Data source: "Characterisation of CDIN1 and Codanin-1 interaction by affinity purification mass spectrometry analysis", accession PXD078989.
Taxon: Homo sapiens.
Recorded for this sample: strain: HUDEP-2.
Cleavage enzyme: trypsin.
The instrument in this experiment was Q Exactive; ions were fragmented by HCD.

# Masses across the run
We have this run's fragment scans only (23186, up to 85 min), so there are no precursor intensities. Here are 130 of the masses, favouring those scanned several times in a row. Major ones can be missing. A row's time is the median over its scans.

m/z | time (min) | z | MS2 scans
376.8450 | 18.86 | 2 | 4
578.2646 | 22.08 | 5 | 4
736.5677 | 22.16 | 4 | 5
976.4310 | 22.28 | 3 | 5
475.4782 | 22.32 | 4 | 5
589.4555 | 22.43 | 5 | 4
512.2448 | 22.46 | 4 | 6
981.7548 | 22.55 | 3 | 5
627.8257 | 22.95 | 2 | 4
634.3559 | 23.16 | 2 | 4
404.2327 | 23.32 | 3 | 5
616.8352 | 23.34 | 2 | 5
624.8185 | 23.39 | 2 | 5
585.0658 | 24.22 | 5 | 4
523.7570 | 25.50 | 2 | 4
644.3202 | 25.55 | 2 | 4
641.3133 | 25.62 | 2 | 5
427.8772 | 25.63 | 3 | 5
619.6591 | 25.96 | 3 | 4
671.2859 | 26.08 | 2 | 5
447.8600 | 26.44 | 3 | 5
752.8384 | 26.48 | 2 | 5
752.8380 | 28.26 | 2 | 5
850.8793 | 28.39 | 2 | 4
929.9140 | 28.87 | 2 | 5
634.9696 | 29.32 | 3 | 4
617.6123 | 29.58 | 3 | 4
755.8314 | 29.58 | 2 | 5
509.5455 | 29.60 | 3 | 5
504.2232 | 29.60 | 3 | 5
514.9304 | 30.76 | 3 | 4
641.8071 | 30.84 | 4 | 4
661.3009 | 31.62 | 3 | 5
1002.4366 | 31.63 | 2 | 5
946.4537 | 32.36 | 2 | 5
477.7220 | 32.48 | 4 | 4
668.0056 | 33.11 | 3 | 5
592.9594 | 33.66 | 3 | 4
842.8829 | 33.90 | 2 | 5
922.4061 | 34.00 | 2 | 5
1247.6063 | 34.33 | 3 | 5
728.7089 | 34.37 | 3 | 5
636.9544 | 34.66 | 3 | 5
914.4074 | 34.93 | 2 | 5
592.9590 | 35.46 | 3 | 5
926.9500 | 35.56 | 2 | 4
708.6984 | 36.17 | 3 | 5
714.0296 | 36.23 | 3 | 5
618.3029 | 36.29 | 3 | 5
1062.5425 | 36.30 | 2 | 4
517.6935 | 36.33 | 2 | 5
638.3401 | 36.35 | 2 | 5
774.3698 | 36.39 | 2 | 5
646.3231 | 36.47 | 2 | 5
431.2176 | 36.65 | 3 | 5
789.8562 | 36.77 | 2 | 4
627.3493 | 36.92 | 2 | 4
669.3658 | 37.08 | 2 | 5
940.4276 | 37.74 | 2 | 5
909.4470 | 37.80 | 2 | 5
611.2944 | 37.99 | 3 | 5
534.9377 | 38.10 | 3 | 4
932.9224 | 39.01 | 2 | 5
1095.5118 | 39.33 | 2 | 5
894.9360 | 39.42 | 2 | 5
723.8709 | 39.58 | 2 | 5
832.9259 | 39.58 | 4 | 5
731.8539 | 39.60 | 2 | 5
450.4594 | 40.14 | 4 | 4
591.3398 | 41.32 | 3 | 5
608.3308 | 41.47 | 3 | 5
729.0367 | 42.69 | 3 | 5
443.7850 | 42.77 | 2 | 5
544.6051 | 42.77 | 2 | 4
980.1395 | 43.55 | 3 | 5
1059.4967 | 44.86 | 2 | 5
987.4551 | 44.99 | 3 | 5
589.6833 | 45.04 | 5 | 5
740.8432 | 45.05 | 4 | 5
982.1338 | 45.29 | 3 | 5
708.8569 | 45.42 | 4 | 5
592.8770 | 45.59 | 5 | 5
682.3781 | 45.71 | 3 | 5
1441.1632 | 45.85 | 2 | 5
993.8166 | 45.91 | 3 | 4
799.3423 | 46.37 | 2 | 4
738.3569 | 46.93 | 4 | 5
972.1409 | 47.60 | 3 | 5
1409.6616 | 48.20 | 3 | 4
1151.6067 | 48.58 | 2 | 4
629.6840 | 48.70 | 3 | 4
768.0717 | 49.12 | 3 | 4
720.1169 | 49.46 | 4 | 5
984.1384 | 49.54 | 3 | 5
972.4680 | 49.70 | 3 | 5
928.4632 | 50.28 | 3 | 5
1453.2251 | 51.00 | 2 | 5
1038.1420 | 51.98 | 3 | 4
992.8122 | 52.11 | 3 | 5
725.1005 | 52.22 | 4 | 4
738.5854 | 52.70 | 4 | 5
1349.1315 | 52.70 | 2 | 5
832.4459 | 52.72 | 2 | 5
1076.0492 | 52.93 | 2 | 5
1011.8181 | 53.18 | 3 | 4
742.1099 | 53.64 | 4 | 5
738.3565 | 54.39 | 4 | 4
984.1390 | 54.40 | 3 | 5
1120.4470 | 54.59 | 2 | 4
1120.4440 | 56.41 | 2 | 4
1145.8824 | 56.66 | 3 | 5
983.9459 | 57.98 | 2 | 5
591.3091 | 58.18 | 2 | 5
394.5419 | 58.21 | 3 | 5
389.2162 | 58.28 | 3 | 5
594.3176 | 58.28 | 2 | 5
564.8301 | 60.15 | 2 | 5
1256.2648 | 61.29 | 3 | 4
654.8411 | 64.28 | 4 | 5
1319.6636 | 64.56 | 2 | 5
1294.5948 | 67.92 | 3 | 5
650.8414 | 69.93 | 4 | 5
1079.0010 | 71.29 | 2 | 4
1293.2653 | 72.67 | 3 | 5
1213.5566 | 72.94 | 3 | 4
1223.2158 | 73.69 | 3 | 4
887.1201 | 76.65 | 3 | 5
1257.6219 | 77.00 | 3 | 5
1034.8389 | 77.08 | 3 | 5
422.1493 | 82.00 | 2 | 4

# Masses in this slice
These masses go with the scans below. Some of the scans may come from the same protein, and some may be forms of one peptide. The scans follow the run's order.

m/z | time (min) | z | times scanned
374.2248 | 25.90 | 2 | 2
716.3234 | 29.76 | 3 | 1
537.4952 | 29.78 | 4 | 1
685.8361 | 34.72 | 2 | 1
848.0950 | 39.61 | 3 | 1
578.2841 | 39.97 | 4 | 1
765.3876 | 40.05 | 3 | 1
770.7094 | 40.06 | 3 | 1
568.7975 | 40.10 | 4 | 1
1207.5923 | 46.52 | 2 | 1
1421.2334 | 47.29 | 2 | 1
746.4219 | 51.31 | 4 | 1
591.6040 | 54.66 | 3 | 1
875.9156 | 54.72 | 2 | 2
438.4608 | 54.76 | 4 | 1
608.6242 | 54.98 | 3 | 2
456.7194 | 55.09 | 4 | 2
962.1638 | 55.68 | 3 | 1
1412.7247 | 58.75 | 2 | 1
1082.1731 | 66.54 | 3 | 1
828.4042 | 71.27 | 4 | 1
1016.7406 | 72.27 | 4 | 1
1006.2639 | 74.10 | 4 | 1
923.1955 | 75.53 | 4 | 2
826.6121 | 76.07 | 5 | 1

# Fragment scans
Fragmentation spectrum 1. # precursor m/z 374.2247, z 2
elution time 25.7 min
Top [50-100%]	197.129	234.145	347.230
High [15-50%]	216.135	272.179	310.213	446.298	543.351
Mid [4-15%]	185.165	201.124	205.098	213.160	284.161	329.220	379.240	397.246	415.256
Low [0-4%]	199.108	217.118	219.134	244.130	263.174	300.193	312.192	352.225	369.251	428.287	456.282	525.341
Proposed peptide: GFPVLSK
Estimated probability: 0.99
Fragment ions:
- internal VL-CO, 185.17
- internal PV, 197.13
- internal LS, 201.12
- b2+, 205.10
- internal VL, 213.16
- y2-H2O+, 216.14
- y2-NH3+, 217.12
- y2+, 234.15
- y5-H2O++, 263.17
- y5++, 272.18
- internal VLS, 300.19
- internal PVL, 310.21
- y3-H2O+, 329.22
- y3+, 347.23
- internal PVLS, 397.25
- y4-H2O+, 428.29
- y4+, 446.30
- y5-H2O+, 525.34
- y5+, 543.35

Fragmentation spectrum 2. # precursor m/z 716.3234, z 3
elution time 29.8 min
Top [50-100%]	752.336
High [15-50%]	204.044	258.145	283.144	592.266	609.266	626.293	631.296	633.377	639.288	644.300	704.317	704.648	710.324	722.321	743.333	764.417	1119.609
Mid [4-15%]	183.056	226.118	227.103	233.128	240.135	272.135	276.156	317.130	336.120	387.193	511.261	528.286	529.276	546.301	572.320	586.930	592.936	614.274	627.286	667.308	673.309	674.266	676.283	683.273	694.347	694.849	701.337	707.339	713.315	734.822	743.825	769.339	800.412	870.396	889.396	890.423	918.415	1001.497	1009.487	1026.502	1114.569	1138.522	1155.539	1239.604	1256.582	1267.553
Proposed peptide: EKDRDPEAQFEMPYVVR with a calcium ion in place of two protons (+37.947 Da); the site is not settled
Estimated probability: 0.40
Fragment ions:
- internal PE, 227.10
- b2-H2O+, 240.14
- b2+, 258.15
- internal DR, 272.14
- b4-H2O+, 511.26
- b4+, 529.28
- y14+++, 592.27
- b5-H2O+, 626.29
- y5+, 633.38
- y10++, 639.29
- b5+, 644.30
- y16+++, 673.31
- b11-H2O++, 683.27
- prec-H2O+++, 710.32
- y12-H2O++, 743.33
- y12-NH3++, 743.83
- y12++, 752.34
- y6+, 764.42
- b7+, 870.40

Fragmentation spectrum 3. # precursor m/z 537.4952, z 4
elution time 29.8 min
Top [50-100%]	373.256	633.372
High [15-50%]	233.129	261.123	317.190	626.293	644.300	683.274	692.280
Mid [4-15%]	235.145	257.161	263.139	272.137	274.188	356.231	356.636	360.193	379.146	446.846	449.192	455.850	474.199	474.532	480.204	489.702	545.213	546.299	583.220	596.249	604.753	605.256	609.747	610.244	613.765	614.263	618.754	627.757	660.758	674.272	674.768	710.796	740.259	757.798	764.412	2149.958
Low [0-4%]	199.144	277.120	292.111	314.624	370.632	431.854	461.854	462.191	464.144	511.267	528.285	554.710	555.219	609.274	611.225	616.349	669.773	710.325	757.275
Proposed peptide: EKDRDPEAQFEMPYVVR plus a calcium ion in place of two protons (+37.947 Da), site not determined
Estimated probability: 0.40
Fragment ions:
- internal VV, 199.14
- internal PY-CO, 233.13
- internal YV-CO, 235.15
- y2-NH3+, 257.16
- internal PY, 261.12
- internal YV, 263.14
- internal DR, 272.14
- y2+, 274.19
- internal FE, 277.12
- y5++, 317.19
- y3-NH3+, 356.23
- internal PYV, 360.19
- y3+, 373.26
- b11+++, 461.85
- b11+++ iso1, 462.19
- internal PE(ca)AQ, 464.14
- b4-H2O+, 511.27
- b9-H2O++, 545.21
- y5-NH3+, 616.35
- b10-H2O++, 618.75
- b5-H2O+, 626.29
- b10++, 627.76
- y5+, 633.37
- b5+, 644.30
- b11-H2O++, 683.27
- b11++, 692.28
- internal PE(ca)AQFE, 740.26
- b12++, 757.80
- y6+, 764.41

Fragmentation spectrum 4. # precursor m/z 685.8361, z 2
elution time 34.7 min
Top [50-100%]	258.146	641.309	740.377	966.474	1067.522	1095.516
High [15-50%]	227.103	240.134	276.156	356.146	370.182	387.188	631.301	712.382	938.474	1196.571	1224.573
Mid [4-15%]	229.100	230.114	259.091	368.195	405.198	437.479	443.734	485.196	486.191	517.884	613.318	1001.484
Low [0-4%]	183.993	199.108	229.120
Proposed peptide: C(pyrocam)LLDRVPEEEK
Estimated probability: 0.70
Fragment ions:
- internal PE-CO, 199.11
- internal PE, 227.10
- a2+, 229.10
- internal LD, 229.12
- y2-H2O+, 258.15
- internal EE, 259.09
- y2+, 276.16
- internal PEE, 356.15
- b3+, 370.18
- y3-H2O+, 387.19
- y3+, 405.20
- y7++, 443.73
- a5+, 613.32
- y5+, 631.30
- b5+, 641.31
- a6+, 712.38
- b6+, 740.38
- a8+, 938.47
- b8+, 966.47
- y8+, 1001.48
- a9+, 1067.52
- b9+, 1095.52
- a10+, 1196.57
- b10+, 1224.57

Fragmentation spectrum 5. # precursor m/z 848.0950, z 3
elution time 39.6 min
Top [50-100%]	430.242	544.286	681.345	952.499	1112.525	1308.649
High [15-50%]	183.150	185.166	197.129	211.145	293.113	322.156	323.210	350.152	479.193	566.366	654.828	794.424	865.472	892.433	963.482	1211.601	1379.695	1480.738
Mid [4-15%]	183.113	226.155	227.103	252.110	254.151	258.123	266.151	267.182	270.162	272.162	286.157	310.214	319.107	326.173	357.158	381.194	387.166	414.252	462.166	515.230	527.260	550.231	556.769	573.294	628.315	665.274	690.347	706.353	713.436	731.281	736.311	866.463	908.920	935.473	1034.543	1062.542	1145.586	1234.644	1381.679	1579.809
Proposed peptide: KVWYEWAVTAPVC(cam)SAIHNPTGR
Estimated probability: 0.99
Fragment ions:
- internal PV, 197.13
- b2-NH3+, 211.15
- internal HN, 252.11
- internal AVT-H2O, 254.15
- internal WA, 258.12
- internal AVT, 272.16
- internal VW, 286.16
- internal YE, 293.11
- internal C(cam)SA, 319.11
- internal WY-CO, 322.16
- internal WY, 350.15
- internal PVC(cam), 357.16
- internal EWA, 387.17
- b3+, 414.25
- y4+, 430.24
- internal WYE, 479.19
- internal PVC(cam)SA, 515.23
- y5-NH3+, 527.26
- y5+, 544.29
- internal YEWA, 550.23
- y10++, 556.77
- b9-H2O++, 573.29
- internal PVC(cam)SAI, 628.32
- y12++, 654.83
- internal WYEW, 665.27
- y6+, 681.35
- y13++, 690.35
- b5+, 706.35
- y7+, 794.42
- y8+, 865.47
- b6+, 892.43
- y9-NH3+, 935.47
- y9+, 952.50
- b7+, 963.48
- a8+, 1034.54
- b8+, 1062.54
- y10+, 1112.53
- b9-H2O+, 1145.59
- y11+, 1211.60
- b10+, 1234.64
- y12+, 1308.65
- y13+, 1379.70
- y14+, 1480.74
- y15+, 1579.81

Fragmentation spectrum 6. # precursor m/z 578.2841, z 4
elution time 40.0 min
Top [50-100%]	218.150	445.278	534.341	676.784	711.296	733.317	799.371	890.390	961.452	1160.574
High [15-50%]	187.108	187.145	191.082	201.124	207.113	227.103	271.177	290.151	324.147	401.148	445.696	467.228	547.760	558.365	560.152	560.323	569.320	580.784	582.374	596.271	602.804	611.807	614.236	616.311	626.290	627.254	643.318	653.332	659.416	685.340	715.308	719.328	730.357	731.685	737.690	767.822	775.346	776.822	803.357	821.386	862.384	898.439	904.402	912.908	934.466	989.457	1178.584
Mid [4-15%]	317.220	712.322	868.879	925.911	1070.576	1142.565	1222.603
Proposed peptide: VSSGRDLNC(cam)VPEIADTLGAVAK and a calcium ion in place of two protons (+37.947 Da), position not fixed by the fragments
Estimated probability: 0.90
Fragment ions:
- b2+, 187.11
- y2-NH3+, 201.12
- y2+, 218.15
- y3+, 317.22
- y5+, 445.28
- y6+, 558.37
- y12-H2O++, 602.80
- y12++, 611.81
- y7+, 659.42
- b12++, 676.78
- b13++, 733.32
- y21+++, 737.69
- a9+, 961.45
- b9+, 989.46
- y12+, 1222.60

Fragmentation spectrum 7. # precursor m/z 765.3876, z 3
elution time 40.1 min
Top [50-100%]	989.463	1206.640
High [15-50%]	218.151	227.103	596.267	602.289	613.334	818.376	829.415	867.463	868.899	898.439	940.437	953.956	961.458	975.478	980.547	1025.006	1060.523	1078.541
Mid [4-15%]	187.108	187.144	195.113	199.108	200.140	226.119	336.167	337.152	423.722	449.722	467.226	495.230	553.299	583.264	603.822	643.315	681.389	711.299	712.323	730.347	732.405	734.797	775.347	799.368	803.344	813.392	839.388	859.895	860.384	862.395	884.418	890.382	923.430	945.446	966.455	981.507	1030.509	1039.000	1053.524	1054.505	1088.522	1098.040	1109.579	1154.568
Compared with scan 6, this peptide measures about 15.97 Da lighter. The peaks in common include scan 6's b2+, b9+ and y2+. Moved by the same mass, divided by the ion's charge: scan 6's y12+ to 1206.64, y12++ to 603.82.
Proposed peptide: VSSGRDLNC(cam)VPEIADTLGAVAK + a sodium ion in place of a proton (+21.982 Da) (site open)
Estimated probability: 0.90
Fragment ions:
- b2+, 187.11
- internal PE-CO, 199.11
- y2-H2O+, 200.14
- y2+, 218.15
- internal PE, 227.10
- b9++, 495.23
- b6+, 602.29
- y12++, 603.82
- b15++, 818.38
- b8+, 829.42
- b16-H2O++, 859.90
- b16-NH3++, 860.38
- y9+, 867.46
- b16++, 868.90
- b18-NH3++, 945.45
- b18++, 953.96
- a9+, 961.46
- y10+, 980.55
- b9+, 989.46
- b20-NH3++, 1030.51
- b20++, 1039.00
- a10+, 1060.52
- b10+, 1088.52
- y21++, 1098.04
- y11+, 1109.58
- y12+, 1206.64

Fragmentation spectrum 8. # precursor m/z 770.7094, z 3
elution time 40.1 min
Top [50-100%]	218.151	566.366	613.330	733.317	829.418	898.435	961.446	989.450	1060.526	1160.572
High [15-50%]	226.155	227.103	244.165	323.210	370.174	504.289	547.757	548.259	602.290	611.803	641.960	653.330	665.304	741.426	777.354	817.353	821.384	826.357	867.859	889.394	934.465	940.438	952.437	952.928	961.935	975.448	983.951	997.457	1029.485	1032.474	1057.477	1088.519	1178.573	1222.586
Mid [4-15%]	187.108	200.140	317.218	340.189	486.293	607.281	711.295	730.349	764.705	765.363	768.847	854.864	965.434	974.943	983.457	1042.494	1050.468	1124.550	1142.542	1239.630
Same neutral mass as scan 6, at another charge and at about the same time. The peaks in common include scan 6's b2+, b9+, b13++, y2+, y3+, y12+ and y12++.
Proposed peptide: VSSGRDLNC(cam)VPEIADTLGAVAK, carrying a calcium ion in place of two protons (+37.947 Da) at an undetermined site
Estimated probability: 0.90
Fragment ions:
- b2+, 187.11
- y2-H2O+, 200.14
- y2+, 218.15
- y3+, 317.22
- b6+, 602.29
- y12++, 611.80
- b13++, 733.32
- prec-H2O+++, 764.71
- b14++, 768.85
- b15-H2O++, 817.35
- b15++, 826.36
- b8+, 829.42
- b18-H2O++, 952.93
- b18++, 961.94
- b9+, 989.45
- b19++, 997.46
- a10+, 1060.53
- b10+, 1088.52
- y12+, 1222.59

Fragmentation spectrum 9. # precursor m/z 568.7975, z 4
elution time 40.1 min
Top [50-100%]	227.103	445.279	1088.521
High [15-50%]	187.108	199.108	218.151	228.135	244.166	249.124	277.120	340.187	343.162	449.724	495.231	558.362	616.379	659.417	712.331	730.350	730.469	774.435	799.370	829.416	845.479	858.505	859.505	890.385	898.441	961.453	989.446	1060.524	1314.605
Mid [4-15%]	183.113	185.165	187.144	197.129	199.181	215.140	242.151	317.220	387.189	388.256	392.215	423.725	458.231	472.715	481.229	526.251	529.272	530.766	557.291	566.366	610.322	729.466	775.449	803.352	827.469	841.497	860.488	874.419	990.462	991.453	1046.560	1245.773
Compared with scan 7, this peptide measures about 21.98 Da lighter. Shared peaks include scan 7's b2+, b8+, b9+, b9++, b10+ and y2+. Shifted by that mass: scan 7's y9+ to 845.48.
Proposed peptide: VSSGRDLNC(cam)VPEIADTLGAVAK
Estimated probability: 0.99
Fragment ions:
- b2+, 187.11
- y2+, 218.15
- internal GAV, 228.14
- internal LGA, 242.15
- y3+, 317.22
- internal PEI, 340.19
- internal DLN, 343.16
- internal DTLG, 387.19
- y4+, 388.26
- y5+, 445.28
- b9++, 495.23
- internal PEIAD, 526.25
- y6+, 558.36
- y7+, 659.42
- y8+, 774.44
- y9-H2O+, 827.47
- b8+, 829.42
- y9+, 845.48
- a9+, 961.45
- b9+, 989.45
- a10+, 1060.52
- b10+, 1088.52
- b12+, 1314.61

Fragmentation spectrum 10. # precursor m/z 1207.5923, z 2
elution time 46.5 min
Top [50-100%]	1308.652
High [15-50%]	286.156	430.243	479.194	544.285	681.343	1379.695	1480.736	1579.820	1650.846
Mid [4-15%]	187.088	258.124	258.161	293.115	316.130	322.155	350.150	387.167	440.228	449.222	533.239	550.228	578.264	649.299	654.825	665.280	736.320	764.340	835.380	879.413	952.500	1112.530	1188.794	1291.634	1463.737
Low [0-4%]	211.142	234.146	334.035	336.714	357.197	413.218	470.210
Against scan 5, the neutral mass is about 128.09 Da lighter. Shared peaks include scan 5's y6+, y9+, y10+, y12+, y12++, y13+, y14+ and y15+. Shifted by that mass: that scan's b3+ to 286.16 (b2+ here), b5+ to 578.26 (b4+ here), b6+ to 764.34 (b5+ here), b7+ to 835.38 (b6+ here).
Proposed peptide: VWYEWAVTAPVC(cam)SAIHNPTGR
Estimated probability: 0.99
Fragment ions:
- internal WA, 258.12
- a2+, 258.16
- b2+, 286.16
- internal YE, 293.12
- internal EW, 316.13
- internal WY-CO, 322.16
- internal WY, 350.15
- internal WAV, 357.20
- internal EWA, 387.17
- y4-NH3+, 413.22
- y4+, 430.24
- b3+, 449.22
- internal WYE, 479.19
- y5+, 544.29
- internal YEWA, 550.23
- b4+, 578.26
- y12++, 654.83
- y6+, 681.34
- b5+, 764.34
- b6+, 835.38
- y9+, 952.50
- y10+, 1112.53
- y12-NH3+, 1291.63
- y12+, 1308.65
- y13+, 1379.70
- y14+, 1480.74
- y15+, 1579.82
- y16+, 1650.85

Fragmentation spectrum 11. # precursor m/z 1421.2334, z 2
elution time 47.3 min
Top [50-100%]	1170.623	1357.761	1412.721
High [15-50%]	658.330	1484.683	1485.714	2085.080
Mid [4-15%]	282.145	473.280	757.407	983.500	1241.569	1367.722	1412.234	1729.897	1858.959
Proposed peptide: C(cam)LLDRVPEEEKDTNVQVLMVLGAGR
Estimated probability: 0.90
Fragment ions:
- y5+, 473.28
- b5+, 658.33
- b6+, 757.41
- b8+, 983.50
- y21++, 1170.62
- b10+, 1241.57
- y13+, 1357.76
- prec-H2O++, 1412.23
- prec-NH3++, 1412.72
- b12+, 1484.68
- y16+, 1729.90
- y17+, 1858.96
- y19+, 2085.08

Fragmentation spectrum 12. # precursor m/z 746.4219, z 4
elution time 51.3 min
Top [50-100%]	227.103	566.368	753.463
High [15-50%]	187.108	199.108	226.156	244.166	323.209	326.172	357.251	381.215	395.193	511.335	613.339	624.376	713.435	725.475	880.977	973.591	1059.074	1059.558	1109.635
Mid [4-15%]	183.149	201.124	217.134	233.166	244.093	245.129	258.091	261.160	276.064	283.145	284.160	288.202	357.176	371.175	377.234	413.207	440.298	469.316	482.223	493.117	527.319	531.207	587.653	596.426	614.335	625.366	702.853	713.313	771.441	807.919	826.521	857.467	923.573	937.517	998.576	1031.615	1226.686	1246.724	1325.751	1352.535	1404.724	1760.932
Proposed peptide: RIAVALEIGADLPSNHVIDRWLGEPIK
Estimated probability: 0.85
Fragment ions:
- internal GAD, 244.09
- internal DLP, 326.17
- internal IGAD, 357.18
- y3+, 357.25
- b7++, 377.23
- b4+, 440.30
- b5+, 511.34
- y15+++, 587.65
- b7+, 753.46
- y15++, 880.98
- b9+, 923.57
- y16++, 937.52
- y8+, 998.58
- y19++, 1059.07
- b11+, 1109.64
- y10+, 1226.69
- y11+, 1325.75
- y15+, 1760.93

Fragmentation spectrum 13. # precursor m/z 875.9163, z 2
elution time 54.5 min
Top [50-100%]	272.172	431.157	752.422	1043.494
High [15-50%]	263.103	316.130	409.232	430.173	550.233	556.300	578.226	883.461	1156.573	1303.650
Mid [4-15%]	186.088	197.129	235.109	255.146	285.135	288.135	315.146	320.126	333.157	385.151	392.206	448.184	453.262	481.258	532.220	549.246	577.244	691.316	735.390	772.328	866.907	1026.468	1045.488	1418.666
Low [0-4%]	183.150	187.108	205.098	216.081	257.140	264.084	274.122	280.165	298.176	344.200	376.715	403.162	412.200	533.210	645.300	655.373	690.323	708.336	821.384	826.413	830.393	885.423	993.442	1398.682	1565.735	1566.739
Proposed peptide: QGFDFLC(cam)MPVFHPR
Estimated probability: 0.99
Fragment ions:
- b2+, 186.09
- internal PV, 197.13
- internal GF, 205.10
- internal FD-CO, 235.11
- y2-NH3+, 255.15
- internal FH-CO, 257.14
- internal FD, 263.10
- y2+, 272.17
- internal LC(cam), 274.12
- internal FH, 285.14
- b3-H2O+, 315.15
- b3-NH3+, 316.13
- internal GFD, 320.13
- b3+, 333.16
- internal PVF, 344.20
- y3-NH3+, 392.21
- y3+, 409.23
- b4-H2O+, 430.17
- b4-NH3+, 431.16
- b4+, 448.18
- internal PVFH, 481.26
- y4+, 556.30
- b5-H2O+, 577.24
- b5-NH3+, 578.23
- y5+, 655.37
- b6-H2O+, 690.32
- b6-NH3+, 691.32
- b6+, 708.34
- y6-NH3+, 735.39
- y6+, 752.42
- prec-H2O++, 866.91
- y7+, 883.46
- y8-NH3+, 1026.47
- y8+, 1043.49
- y9+, 1156.57
- y10+, 1303.65
- y11+, 1418.67
- y12+, 1565.74
- y12+ iso1, 1566.74

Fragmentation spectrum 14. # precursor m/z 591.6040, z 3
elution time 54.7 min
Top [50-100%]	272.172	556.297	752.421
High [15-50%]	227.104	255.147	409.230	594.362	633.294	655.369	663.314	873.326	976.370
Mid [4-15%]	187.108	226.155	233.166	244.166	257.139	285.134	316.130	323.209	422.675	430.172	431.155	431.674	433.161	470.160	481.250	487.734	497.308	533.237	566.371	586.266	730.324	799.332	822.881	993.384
Relative to scan 13, the neutral mass is about 21.97 Da heavier. Shared peaks include scan 13's y2+, y3+, y4+, y5+ and y6+. Moved by the same mass: that scan's b4+ to 470.16, b6+ to 730.32.
Proposed peptide: QGFDFLC(cam)MPVFHPR with a sodium ion in place of a proton (+21.982 Da); the site is not settled
Estimated probability: 0.90
Fragment ions:
- y2-NH3+, 255.15
- internal FH-CO, 257.14
- y2+, 272.17
- internal FH, 285.13
- b3-NH3+, 316.13
- y3+, 409.23
- b4+, 470.16
- y4+, 556.30
- y5+, 655.37
- b6+, 730.32
- y6+, 752.42
- y13++, 822.88
- b7-NH3+, 873.33

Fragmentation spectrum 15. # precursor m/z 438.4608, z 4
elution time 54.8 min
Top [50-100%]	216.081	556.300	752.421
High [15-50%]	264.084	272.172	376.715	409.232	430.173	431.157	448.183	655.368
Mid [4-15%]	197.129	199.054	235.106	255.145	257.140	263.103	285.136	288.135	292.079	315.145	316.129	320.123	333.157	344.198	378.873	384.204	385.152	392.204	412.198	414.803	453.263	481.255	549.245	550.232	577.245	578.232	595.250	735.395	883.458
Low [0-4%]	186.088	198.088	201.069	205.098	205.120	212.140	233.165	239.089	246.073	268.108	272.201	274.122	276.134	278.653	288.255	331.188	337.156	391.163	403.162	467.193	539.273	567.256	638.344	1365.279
The same neutral mass as scan 13, in a different charge state and at about the same time. Shared peaks include that scan's b3+, b4+, y2+, y3+, y4+, y5+, y6+ and y7+.
Proposed peptide: QGFDFLC(cam)MPVFHPR
Estimated probability: 0.99
Fragment ions:
- b2+, 186.09
- internal PV, 197.13
- internal GF, 205.10
- y3++, 205.12
- internal FD-CO, 235.11
- y2-NH3+, 255.15
- internal FH-CO, 257.14
- internal FD, 263.10
- internal C(cam)M-CO, 264.08
- y2+, 272.17
- internal LC(cam), 274.12
- y4++, 278.65
- internal FH, 285.14
- internal C(cam)M, 292.08
- b3-H2O+, 315.15
- b3-NH3+, 316.13
- internal GFD, 320.12
- b3+, 333.16
- internal PVF, 344.20
- y6++, 376.72
- internal VFH, 384.20
- y3-NH3+, 392.20
- y3+, 409.23
- b4-H2O+, 430.17
- b4-NH3+, 431.16
- b4+, 448.18
- internal GFDF, 467.19
- internal PVFH, 481.26
- y4-NH3+, 539.27
- y4+, 556.30
- a5+, 567.26
- b5-H2O+, 577.25
- b5+, 595.25
- y5-NH3+, 638.34
- y5+, 655.37
- y6-NH3+, 735.40
- y6+, 752.42
- y7+, 883.46

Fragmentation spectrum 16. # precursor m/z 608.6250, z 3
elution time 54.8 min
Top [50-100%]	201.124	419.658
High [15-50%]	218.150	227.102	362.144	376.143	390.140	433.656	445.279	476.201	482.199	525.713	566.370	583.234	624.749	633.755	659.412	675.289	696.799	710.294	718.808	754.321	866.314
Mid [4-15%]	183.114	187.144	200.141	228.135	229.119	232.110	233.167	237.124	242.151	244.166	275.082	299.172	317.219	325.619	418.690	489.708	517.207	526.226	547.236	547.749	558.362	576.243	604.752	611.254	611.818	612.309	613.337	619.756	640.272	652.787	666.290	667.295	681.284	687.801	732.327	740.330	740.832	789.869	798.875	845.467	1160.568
Compared with scan 9, the neutral mass is about 448.31 Da lighter. The peaks in common include scan 9's y2+, y3+, y5+, y6+, y7+ and y9+. Shifted by that mass: scan 9's b12+ to 866.31 (b7+ here).
Proposed peptide: DLNC(cam)VPEIADTLGAVAK and a potassium ion in place of a proton (+37.956 Da), position not fixed by the fragments
Estimated probability: 0.90
Fragment ions:
- y2-H2O+, 200.14
- a2+, 201.12
- y2+, 218.15
- internal GAV, 228.14
- b2+, 229.12
- internal LGA, 242.15
- internal GAVA, 299.17
- y3+, 317.22
- y5+, 445.28
- y6+, 558.36
- y7+, 659.41
- y15-NH3++, 789.87
- y9+, 845.47
- b7+, 866.31

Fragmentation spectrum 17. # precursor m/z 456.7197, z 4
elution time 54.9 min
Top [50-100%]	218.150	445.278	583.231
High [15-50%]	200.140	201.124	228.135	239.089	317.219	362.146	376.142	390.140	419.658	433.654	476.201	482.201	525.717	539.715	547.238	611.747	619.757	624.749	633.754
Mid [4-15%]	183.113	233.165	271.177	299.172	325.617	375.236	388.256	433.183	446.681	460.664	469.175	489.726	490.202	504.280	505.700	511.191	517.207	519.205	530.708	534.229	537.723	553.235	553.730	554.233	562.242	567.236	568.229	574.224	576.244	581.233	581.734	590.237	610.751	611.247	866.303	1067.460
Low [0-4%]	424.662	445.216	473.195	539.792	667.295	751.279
Proposed peptide: DLNC(cam)VPEIADTLGAVAK plus a calcium ion in place of two protons (+37.947 Da), site not determined
Estimated probability: 0.40
Fragment ions:
- y2-H2O+, 200.14
- a2+, 201.12
- y2+, 218.15
- internal GAV, 228.14
- internal GAVA, 299.17
- y3+, 317.22
- y4+, 388.26
- y5+, 445.28
- b7+, 866.30

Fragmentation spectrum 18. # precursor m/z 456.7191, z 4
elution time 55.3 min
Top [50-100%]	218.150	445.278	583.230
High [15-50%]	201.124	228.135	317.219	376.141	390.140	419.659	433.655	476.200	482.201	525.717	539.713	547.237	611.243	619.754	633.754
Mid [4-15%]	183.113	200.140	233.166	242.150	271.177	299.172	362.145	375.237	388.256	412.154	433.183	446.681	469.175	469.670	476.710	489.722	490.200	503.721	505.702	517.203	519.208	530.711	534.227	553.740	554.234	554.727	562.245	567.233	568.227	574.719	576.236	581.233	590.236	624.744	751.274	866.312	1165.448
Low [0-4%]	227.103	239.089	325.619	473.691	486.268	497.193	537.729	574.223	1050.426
Proposed peptide: DLNC(cam)VPEIADTLGAVAK with a calcium ion in place of two protons (+37.947 Da); the site is not settled
Estimated probability: 0.40
Fragment ions:
- y2-H2O+, 200.14
- y2-NH3+, 201.12
- y2+, 218.15
- internal GAV, 228.14
- internal LGA, 242.15
- internal GAVA, 299.17
- y3+, 317.22
- y4+, 388.26
- y5+, 445.28
- b7+, 866.31
- b9+, 1050.43
- b10+, 1165.45

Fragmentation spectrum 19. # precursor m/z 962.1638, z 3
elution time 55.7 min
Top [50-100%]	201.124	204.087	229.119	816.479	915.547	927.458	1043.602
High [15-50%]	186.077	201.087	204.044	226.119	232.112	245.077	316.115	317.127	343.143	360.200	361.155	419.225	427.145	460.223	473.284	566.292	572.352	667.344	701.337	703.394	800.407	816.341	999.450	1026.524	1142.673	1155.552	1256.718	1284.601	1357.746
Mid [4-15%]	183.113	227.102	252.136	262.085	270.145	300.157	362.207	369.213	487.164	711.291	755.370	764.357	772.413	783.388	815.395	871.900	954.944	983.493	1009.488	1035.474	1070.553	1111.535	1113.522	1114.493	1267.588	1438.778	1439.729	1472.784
Relative to scan 11, this peptide measures about 43.02 Da heavier. Recurring here: that scan's y5+ and y13+. Moved by the same mass: that scan's b5+ to 701.34, b6+ to 800.41, b10+ to 1284.60.
Proposed peptide: (carb)-C(cam)LLDRVPEEEKDTNVQVLMVLGAGR
Estimated probability: 0.90
Fragment ions:
- internal LD-CO, 201.12
- b1+, 204.04
- internal PE, 227.10
- internal LD, 229.12
- b2+, 317.13
- y4+, 360.20
- y5+, 473.28
- y6+, 572.35
- b5+, 701.34
- y7+, 703.39
- b12++, 764.36
- a6+, 772.41
- b6-NH3+, 783.39
- b6+, 800.41
- y8+, 816.48
- b14++, 871.90
- y9+, 915.55
- b8-NH3+, 1009.49
- y10+, 1043.60
- y11+, 1142.67
- b9+, 1155.55
- y12+, 1256.72
- b10+, 1284.60
- y13+, 1357.75
- y14+, 1472.78

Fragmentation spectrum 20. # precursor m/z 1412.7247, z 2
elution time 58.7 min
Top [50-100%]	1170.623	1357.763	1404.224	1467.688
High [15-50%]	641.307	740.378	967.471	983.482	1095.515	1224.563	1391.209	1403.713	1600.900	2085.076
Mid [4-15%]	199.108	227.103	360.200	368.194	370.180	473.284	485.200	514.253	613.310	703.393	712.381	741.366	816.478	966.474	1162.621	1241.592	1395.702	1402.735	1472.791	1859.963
Compared with scan 11, this peptide measures about 17.02 Da lighter. Recurring here: scan 11's y5+, y13+, y19+ and y21++. Shifted by that mass: scan 11's b5+ to 641.31, b6+ to 740.38, b8+ to 966.47, b10+ to 1224.56, b12+ to 1467.69.
Proposed peptide: C(pyrocam)LLDRVPEEEKDTNVQVLMVLGAGR
Estimated probability: 0.70
Fragment ions:
- internal PE-CO, 199.11
- internal PE, 227.10
- y4+, 360.20
- b3+, 370.18
- y5+, 473.28
- a5+, 613.31
- b5+, 641.31
- y7+, 703.39
- a6+, 712.38
- b6+, 740.38
- y8+, 816.48
- b8+, 966.47
- b9+, 1095.52
- y21++, 1170.62
- b10+, 1224.56
- y13+, 1357.76
- prec-H2O++, 1403.71
- b12+, 1467.69
- y14+, 1472.79
- y15+, 1600.90
- y19+, 2085.08

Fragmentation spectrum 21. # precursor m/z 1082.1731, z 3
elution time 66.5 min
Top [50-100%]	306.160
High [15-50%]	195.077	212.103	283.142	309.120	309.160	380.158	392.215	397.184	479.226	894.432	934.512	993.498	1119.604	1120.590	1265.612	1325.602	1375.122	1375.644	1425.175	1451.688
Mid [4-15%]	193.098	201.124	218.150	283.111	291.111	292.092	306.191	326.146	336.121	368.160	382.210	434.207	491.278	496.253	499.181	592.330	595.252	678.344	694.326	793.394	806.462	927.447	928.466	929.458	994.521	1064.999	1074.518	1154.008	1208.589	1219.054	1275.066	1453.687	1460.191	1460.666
Proposed peptide: NPNAVVTLENWQFEEWGSQVTVVSSDMR, carrying a sodium ion in place of a proton (+21.982 Da) at an undetermined site
Estimated probability: 0.90
Fragment ions:
- b2-NH3+, 195.08
- internal VT, 201.12
- b2+, 212.10
- internal PNA, 283.14
- y2+, 306.16
- b3-NH3+, 309.12
- b3+, 326.15
- b4-NH3+, 380.16
- internal PNAV, 382.21
- b4+, 397.18
- b5-NH3+, 479.23
- b5+, 496.25
- y5+, 595.25
- b7-H2O+, 678.34
- y6+, 694.33
- y7+, 793.39
- y8+, 894.43
- y9+, 993.50
- y19++, 1154.01
- y11+, 1208.59
- y12+, 1265.61
- y21++, 1275.07
- y22++, 1325.60
- y23++, 1375.12
- y13+, 1451.69
- y25++, 1460.19

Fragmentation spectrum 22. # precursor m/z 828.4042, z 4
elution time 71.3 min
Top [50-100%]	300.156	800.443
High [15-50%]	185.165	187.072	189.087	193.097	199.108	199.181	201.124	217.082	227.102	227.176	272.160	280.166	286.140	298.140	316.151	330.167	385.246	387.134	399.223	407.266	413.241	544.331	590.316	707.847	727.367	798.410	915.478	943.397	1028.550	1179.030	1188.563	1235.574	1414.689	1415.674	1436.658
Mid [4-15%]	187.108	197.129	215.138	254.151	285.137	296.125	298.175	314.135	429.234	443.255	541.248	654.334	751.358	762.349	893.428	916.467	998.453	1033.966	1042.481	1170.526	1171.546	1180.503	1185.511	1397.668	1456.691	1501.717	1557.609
Proposed peptide: ADIIVSELLGSFADNELSPEC(cam)LDGAQHFLK plus a sodium ion in place of a proton (+21.982 Da), site not determined
Estimated probability: 0.40
Fragment ions:
- b2+, 187.07
- internal VS, 187.11
- internal SE-CO, 189.09
- internal PE-CO, 199.11
- internal II-CO, 199.18
- internal LS, 201.12
- internal SE, 217.08
- internal PE, 227.10
- internal II, 227.18
- a3+, 272.16
- internal LSP-H2O, 280.17
- internal HF, 285.14
- internal LDG, 286.14
- internal SPE-H2O, 296.13
- internal VSE-H2O, 298.14
- internal LSP, 298.18
- b3+, 300.16
- internal SPE, 314.14
- internal VSE, 316.15
- internal SEL, 330.17
- a4+, 385.25
- internal PEC(cam), 387.13
- y3+, 407.27
- b4+, 413.24
- internal IVSE, 429.23
- internal SELL, 443.26
- y4+, 544.33
- y12++, 707.85
- y13++, 751.36
- y7+, 800.44
- y8+, 915.48
- y9+, 1028.55
- y21-NH3++, 1170.53
- y21++, 1179.03
- y22++, 1235.57
- y12-NH3+, 1397.67
- y12+, 1414.69
- y13+, 1501.72

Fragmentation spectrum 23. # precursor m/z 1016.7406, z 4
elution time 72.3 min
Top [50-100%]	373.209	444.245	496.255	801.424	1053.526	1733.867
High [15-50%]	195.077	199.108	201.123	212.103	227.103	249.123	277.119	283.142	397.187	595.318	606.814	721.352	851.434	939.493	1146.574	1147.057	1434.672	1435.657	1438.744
Proposed peptide: NPNAVVTLENWQFEEWGSQVTVVSSDMREWVAPEK with an M+2 precursor
Estimated probability: 0.25
Alternatives: NPNAVVTLENWQFEEWGSQ(deam)VTVVSSDMREWVAPEK with an M+1 precursor (prob. 0.20); NPNAVVTLEN(deam)WQFEEWGSQVTVVSSDMREWVAPEK with an M+1 precursor (prob. 0.15)
The extra dalton could be deamidation or an isotope peak.
Fragment ions (top candidate):
- b2-NH3+, 195.08
- internal PE-CO, 199.11
- internal VT, 201.12
- b2+, 212.10
- internal PE, 227.10
- internal FE-CO, 249.12
- internal FE, 277.12
- internal PNA, 283.14
- y3+, 373.21
- b4+, 397.19
- y4+, 444.25
- b5+, 496.26
- b6+, 595.32
- y12+, 1434.67
- y15+, 1733.87

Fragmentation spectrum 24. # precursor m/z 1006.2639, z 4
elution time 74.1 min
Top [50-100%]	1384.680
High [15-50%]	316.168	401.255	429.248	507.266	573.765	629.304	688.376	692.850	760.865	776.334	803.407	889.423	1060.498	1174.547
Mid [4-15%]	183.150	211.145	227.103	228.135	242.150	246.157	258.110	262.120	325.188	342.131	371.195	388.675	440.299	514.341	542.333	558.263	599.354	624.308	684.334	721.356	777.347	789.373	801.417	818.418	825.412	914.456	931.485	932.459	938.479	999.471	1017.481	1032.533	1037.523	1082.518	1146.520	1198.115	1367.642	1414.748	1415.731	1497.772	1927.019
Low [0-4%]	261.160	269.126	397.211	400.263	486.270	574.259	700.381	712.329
Proposed peptide: RNSEAAM(ox)LQELNFGAYLGLPAFLLPLNQEDNTNLAR with an M+2 precursor
Estimated probability: 0.90
Fragment ions:
- internal LP-CO, 183.15
- internal LP, 211.15
- internal LN, 228.14
- internal LQ, 242.15
- y2+, 246.16
- internal QE, 258.11
- internal FL, 261.16
- internal NF, 262.12
- internal PAF, 316.17
- internal PLN, 325.19
- internal LQE, 371.20
- b7++, 388.68
- internal LPAF, 429.25
- internal PAFLL, 542.33
- b5+, 558.26
- b10++, 573.77
- b6+, 629.30
- y12-NH3++, 684.33
- y6+, 688.38
- y12++, 692.85
- b13++, 760.87
- b7+, 776.33
- b14++, 789.37
- y7+, 803.41
- b8+, 889.42
- y8+, 932.46
- b9-H2O+, 999.47
- b9+, 1017.48
- y9+, 1060.50
- b10-CH4SO+, 1082.52
- b10+, 1146.52
- y10+, 1174.55
- y12-NH3+, 1367.64
- y12+, 1384.68
- b26-H2O++, 1414.75
- y13+, 1497.77

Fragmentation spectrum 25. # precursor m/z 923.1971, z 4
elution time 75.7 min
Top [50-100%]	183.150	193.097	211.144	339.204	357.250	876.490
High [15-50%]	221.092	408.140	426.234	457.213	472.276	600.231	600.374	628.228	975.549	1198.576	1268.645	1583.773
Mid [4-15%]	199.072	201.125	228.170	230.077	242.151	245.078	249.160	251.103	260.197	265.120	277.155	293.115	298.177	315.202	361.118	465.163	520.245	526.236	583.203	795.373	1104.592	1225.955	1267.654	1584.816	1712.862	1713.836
Proposed peptide: GYEDYLQSPLQPLMDNLESQTYEVFEKDPIK
Estimated probability: 0.90
Fragment ions:
- internal PL-CO, 183.15
- a2+, 193.10
- internal PL, 211.14
- b2+, 221.09
- internal DN, 230.08
- internal LQ, 242.15
- internal ED, 245.08
- internal YL-CO, 249.16
- y2+, 260.20
- internal TY, 265.12
- internal YL, 277.16
- internal YE, 293.12
- internal SPL, 298.18
- internal PLQ, 339.20
- y3+, 357.25
- internal MDN, 361.12
- internal YED, 408.14
- internal LQSP, 426.23
- internal PLMD, 457.21
- b4+, 465.16
- y4+, 472.28
- a5+, 600.23
- y5+, 600.37
- b5+, 628.23
- y7+, 876.49
- y8+, 975.55
- y9+, 1104.59
- y20++, 1198.58
- y10+, 1267.65
- y13+, 1583.77
- y14+, 1712.86

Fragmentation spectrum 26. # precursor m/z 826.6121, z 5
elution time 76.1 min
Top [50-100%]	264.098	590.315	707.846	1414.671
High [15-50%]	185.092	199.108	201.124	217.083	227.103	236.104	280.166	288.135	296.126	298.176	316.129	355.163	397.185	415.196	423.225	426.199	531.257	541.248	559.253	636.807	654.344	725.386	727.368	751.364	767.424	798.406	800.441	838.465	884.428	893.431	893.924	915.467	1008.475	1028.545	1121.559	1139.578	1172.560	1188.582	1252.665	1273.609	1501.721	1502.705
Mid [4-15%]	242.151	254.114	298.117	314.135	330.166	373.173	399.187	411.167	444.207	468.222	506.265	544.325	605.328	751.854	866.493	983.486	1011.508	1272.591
Proposed peptide: EWVAPEKADIIVSELLGSFADNELSPEC(cam)LDGAQHFLK with an M+1 precursor
Estimated probability: 0.80
Alternatives: EWVAPEKADIIVSELLGSFADN(deam)ELSPEC(cam)LDGAQHFLK (prob. 0.10)
The extra dalton could be deamidation or an isotope peak.
Fragment ions (top candidate):
- internal LSP-H2O, 280.17
- a2+, 288.14
- internal SPE-H2O, 296.13
- b2-H2O+, 298.12
- internal LSP, 298.18
- internal SPE, 314.14
- b2+, 316.13
- internal SEL, 330.17
- b3-H2O+, 397.19
- b3+, 415.20
- internal EKAD, 444.21
- b4-H2O+, 468.22
- y9-NH3++, 506.27
- y4+, 544.33
- internal PEKADI, 654.34
- y12++, 707.85
- y13++, 751.36
- y7+, 800.44
- y8+, 915.47
- b9-H2O+, 1008.48
- y9-NH3+, 1011.51
- y9+, 1028.55
- b10-H2O+, 1121.56
- b10+, 1139.58
- y10+, 1188.58
- b11+, 1252.67
- y23-NH3++, 1272.59
- y12+, 1414.67
- y13+, 1501.72

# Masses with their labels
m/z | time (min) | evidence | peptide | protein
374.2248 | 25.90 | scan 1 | GFPVLSK | PRMT5
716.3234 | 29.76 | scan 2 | EKDRDPEAQFEMPYVVR with a calcium ion in place of two protons (+37.947 Da); the site is not settled (only a guess) | PRMT5, if the peptide is right
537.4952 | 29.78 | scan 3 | EKDRDPEAQFEMPYVVR, carrying a calcium ion in place of two protons (+37.947 Da) at an undetermined site (only a guess) | PRMT5, if the peptide is right
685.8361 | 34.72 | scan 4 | C(pyrocam)LLDRVPEEEK (uncertain) | PRMT5, if the peptide is right
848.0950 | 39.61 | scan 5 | KVWYEWAVTAPVC(cam)SAIHNPTGR | PRMT5
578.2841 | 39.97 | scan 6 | VSSGRDLNC(cam)VPEIADTLGAVAK, carrying a calcium ion in place of two protons (+37.947 Da) at an undetermined site | PRMT5
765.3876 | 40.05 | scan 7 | VSSGRDLNC(cam)VPEIADTLGAVAK and a sodium ion in place of a proton (+21.982 Da), position not fixed by the fragments | PRMT5
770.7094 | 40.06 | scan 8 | VSSGRDLNC(cam)VPEIADTLGAVAK with a calcium ion in place of two protons (+37.947 Da); the site is not settled | PRMT5
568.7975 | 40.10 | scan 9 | VSSGRDLNC(cam)VPEIADTLGAVAK | PRMT5
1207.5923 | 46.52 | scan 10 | VWYEWAVTAPVC(cam)SAIHNPTGR | PRMT5
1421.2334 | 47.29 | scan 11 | C(cam)LLDRVPEEEKDTNVQVLMVLGAGR | PRMT5
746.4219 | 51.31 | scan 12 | RIAVALEIGADLPSNHVIDRWLGEPIK | PRMT5
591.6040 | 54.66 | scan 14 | QGFDFLC(cam)MPVFHPR and a sodium ion in place of a proton (+21.982 Da), position not fixed by the fragments | PRMT5
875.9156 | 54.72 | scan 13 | QGFDFLC(cam)MPVFHPR | PRMT5
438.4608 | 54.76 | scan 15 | QGFDFLC(cam)MPVFHPR | PRMT5
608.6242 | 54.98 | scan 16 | DLNC(cam)VPEIADTLGAVAK with a potassium ion in place of a proton (+37.956 Da) (unlocalised) | PRMT5
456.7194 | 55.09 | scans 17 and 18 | DLNC(cam)VPEIADTLGAVAK with a calcium ion in place of two protons (+37.947 Da); the site is not settled (only a guess) | PRMT5, if the peptide is right
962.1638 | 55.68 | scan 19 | (carb)-C(cam)LLDRVPEEEKDTNVQVLMVLGAGR | PRMT5
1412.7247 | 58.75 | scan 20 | C(pyrocam)LLDRVPEEEKDTNVQVLMVLGAGR (uncertain) | PRMT5, if the peptide is right
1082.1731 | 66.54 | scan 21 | NPNAVVTLENWQFEEWGSQVTVVSSDMR plus a sodium ion in place of a proton (+21.982 Da), site not determined | PRMT5
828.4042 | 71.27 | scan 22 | ADIIVSELLGSFADNELSPEC(cam)LDGAQHFLK, carrying a sodium ion in place of a proton (+21.982 Da) at an undetermined site (only a guess) | PRMT5, if the peptide is right
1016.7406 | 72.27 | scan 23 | NPNAVVTLENWQFEEWGSQVTVVSSDMREWVAPEK with an M+2 precursor (only a guess) | PRMT5, if the peptide is right
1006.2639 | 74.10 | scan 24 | RNSEAAM(ox)LQELNFGAYLGLPAFLLPLNQEDNTNLAR with an M+2 precursor | PRMT5
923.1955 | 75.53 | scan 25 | GYEDYLQSPLQPLMDNLESQTYEVFEKDPIK | PRMT5
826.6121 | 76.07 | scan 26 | EWVAPEKADIIVSELLGSFADNELSPEC(cam)LDGAQHFLK with an M+1 precursor (uncertain) | PRMT5

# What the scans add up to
- Scans 1, 5, 6, 7, 8, 9, 10, 11, 12, 13, 14, 15, 16, 19, 21, 24, 25 and 26: 12 peptides of Protein arginine N-methyltransferase 5 (PRMT5, O14744). These scans cover residues 14-49, 101-136, 201-227, 242-248, 303-333, 344-368, 394-458 and 610-631 of its 637 residues. Scans 2, 3, 4, 17, 18, 20, 22 and 23 may belong here too.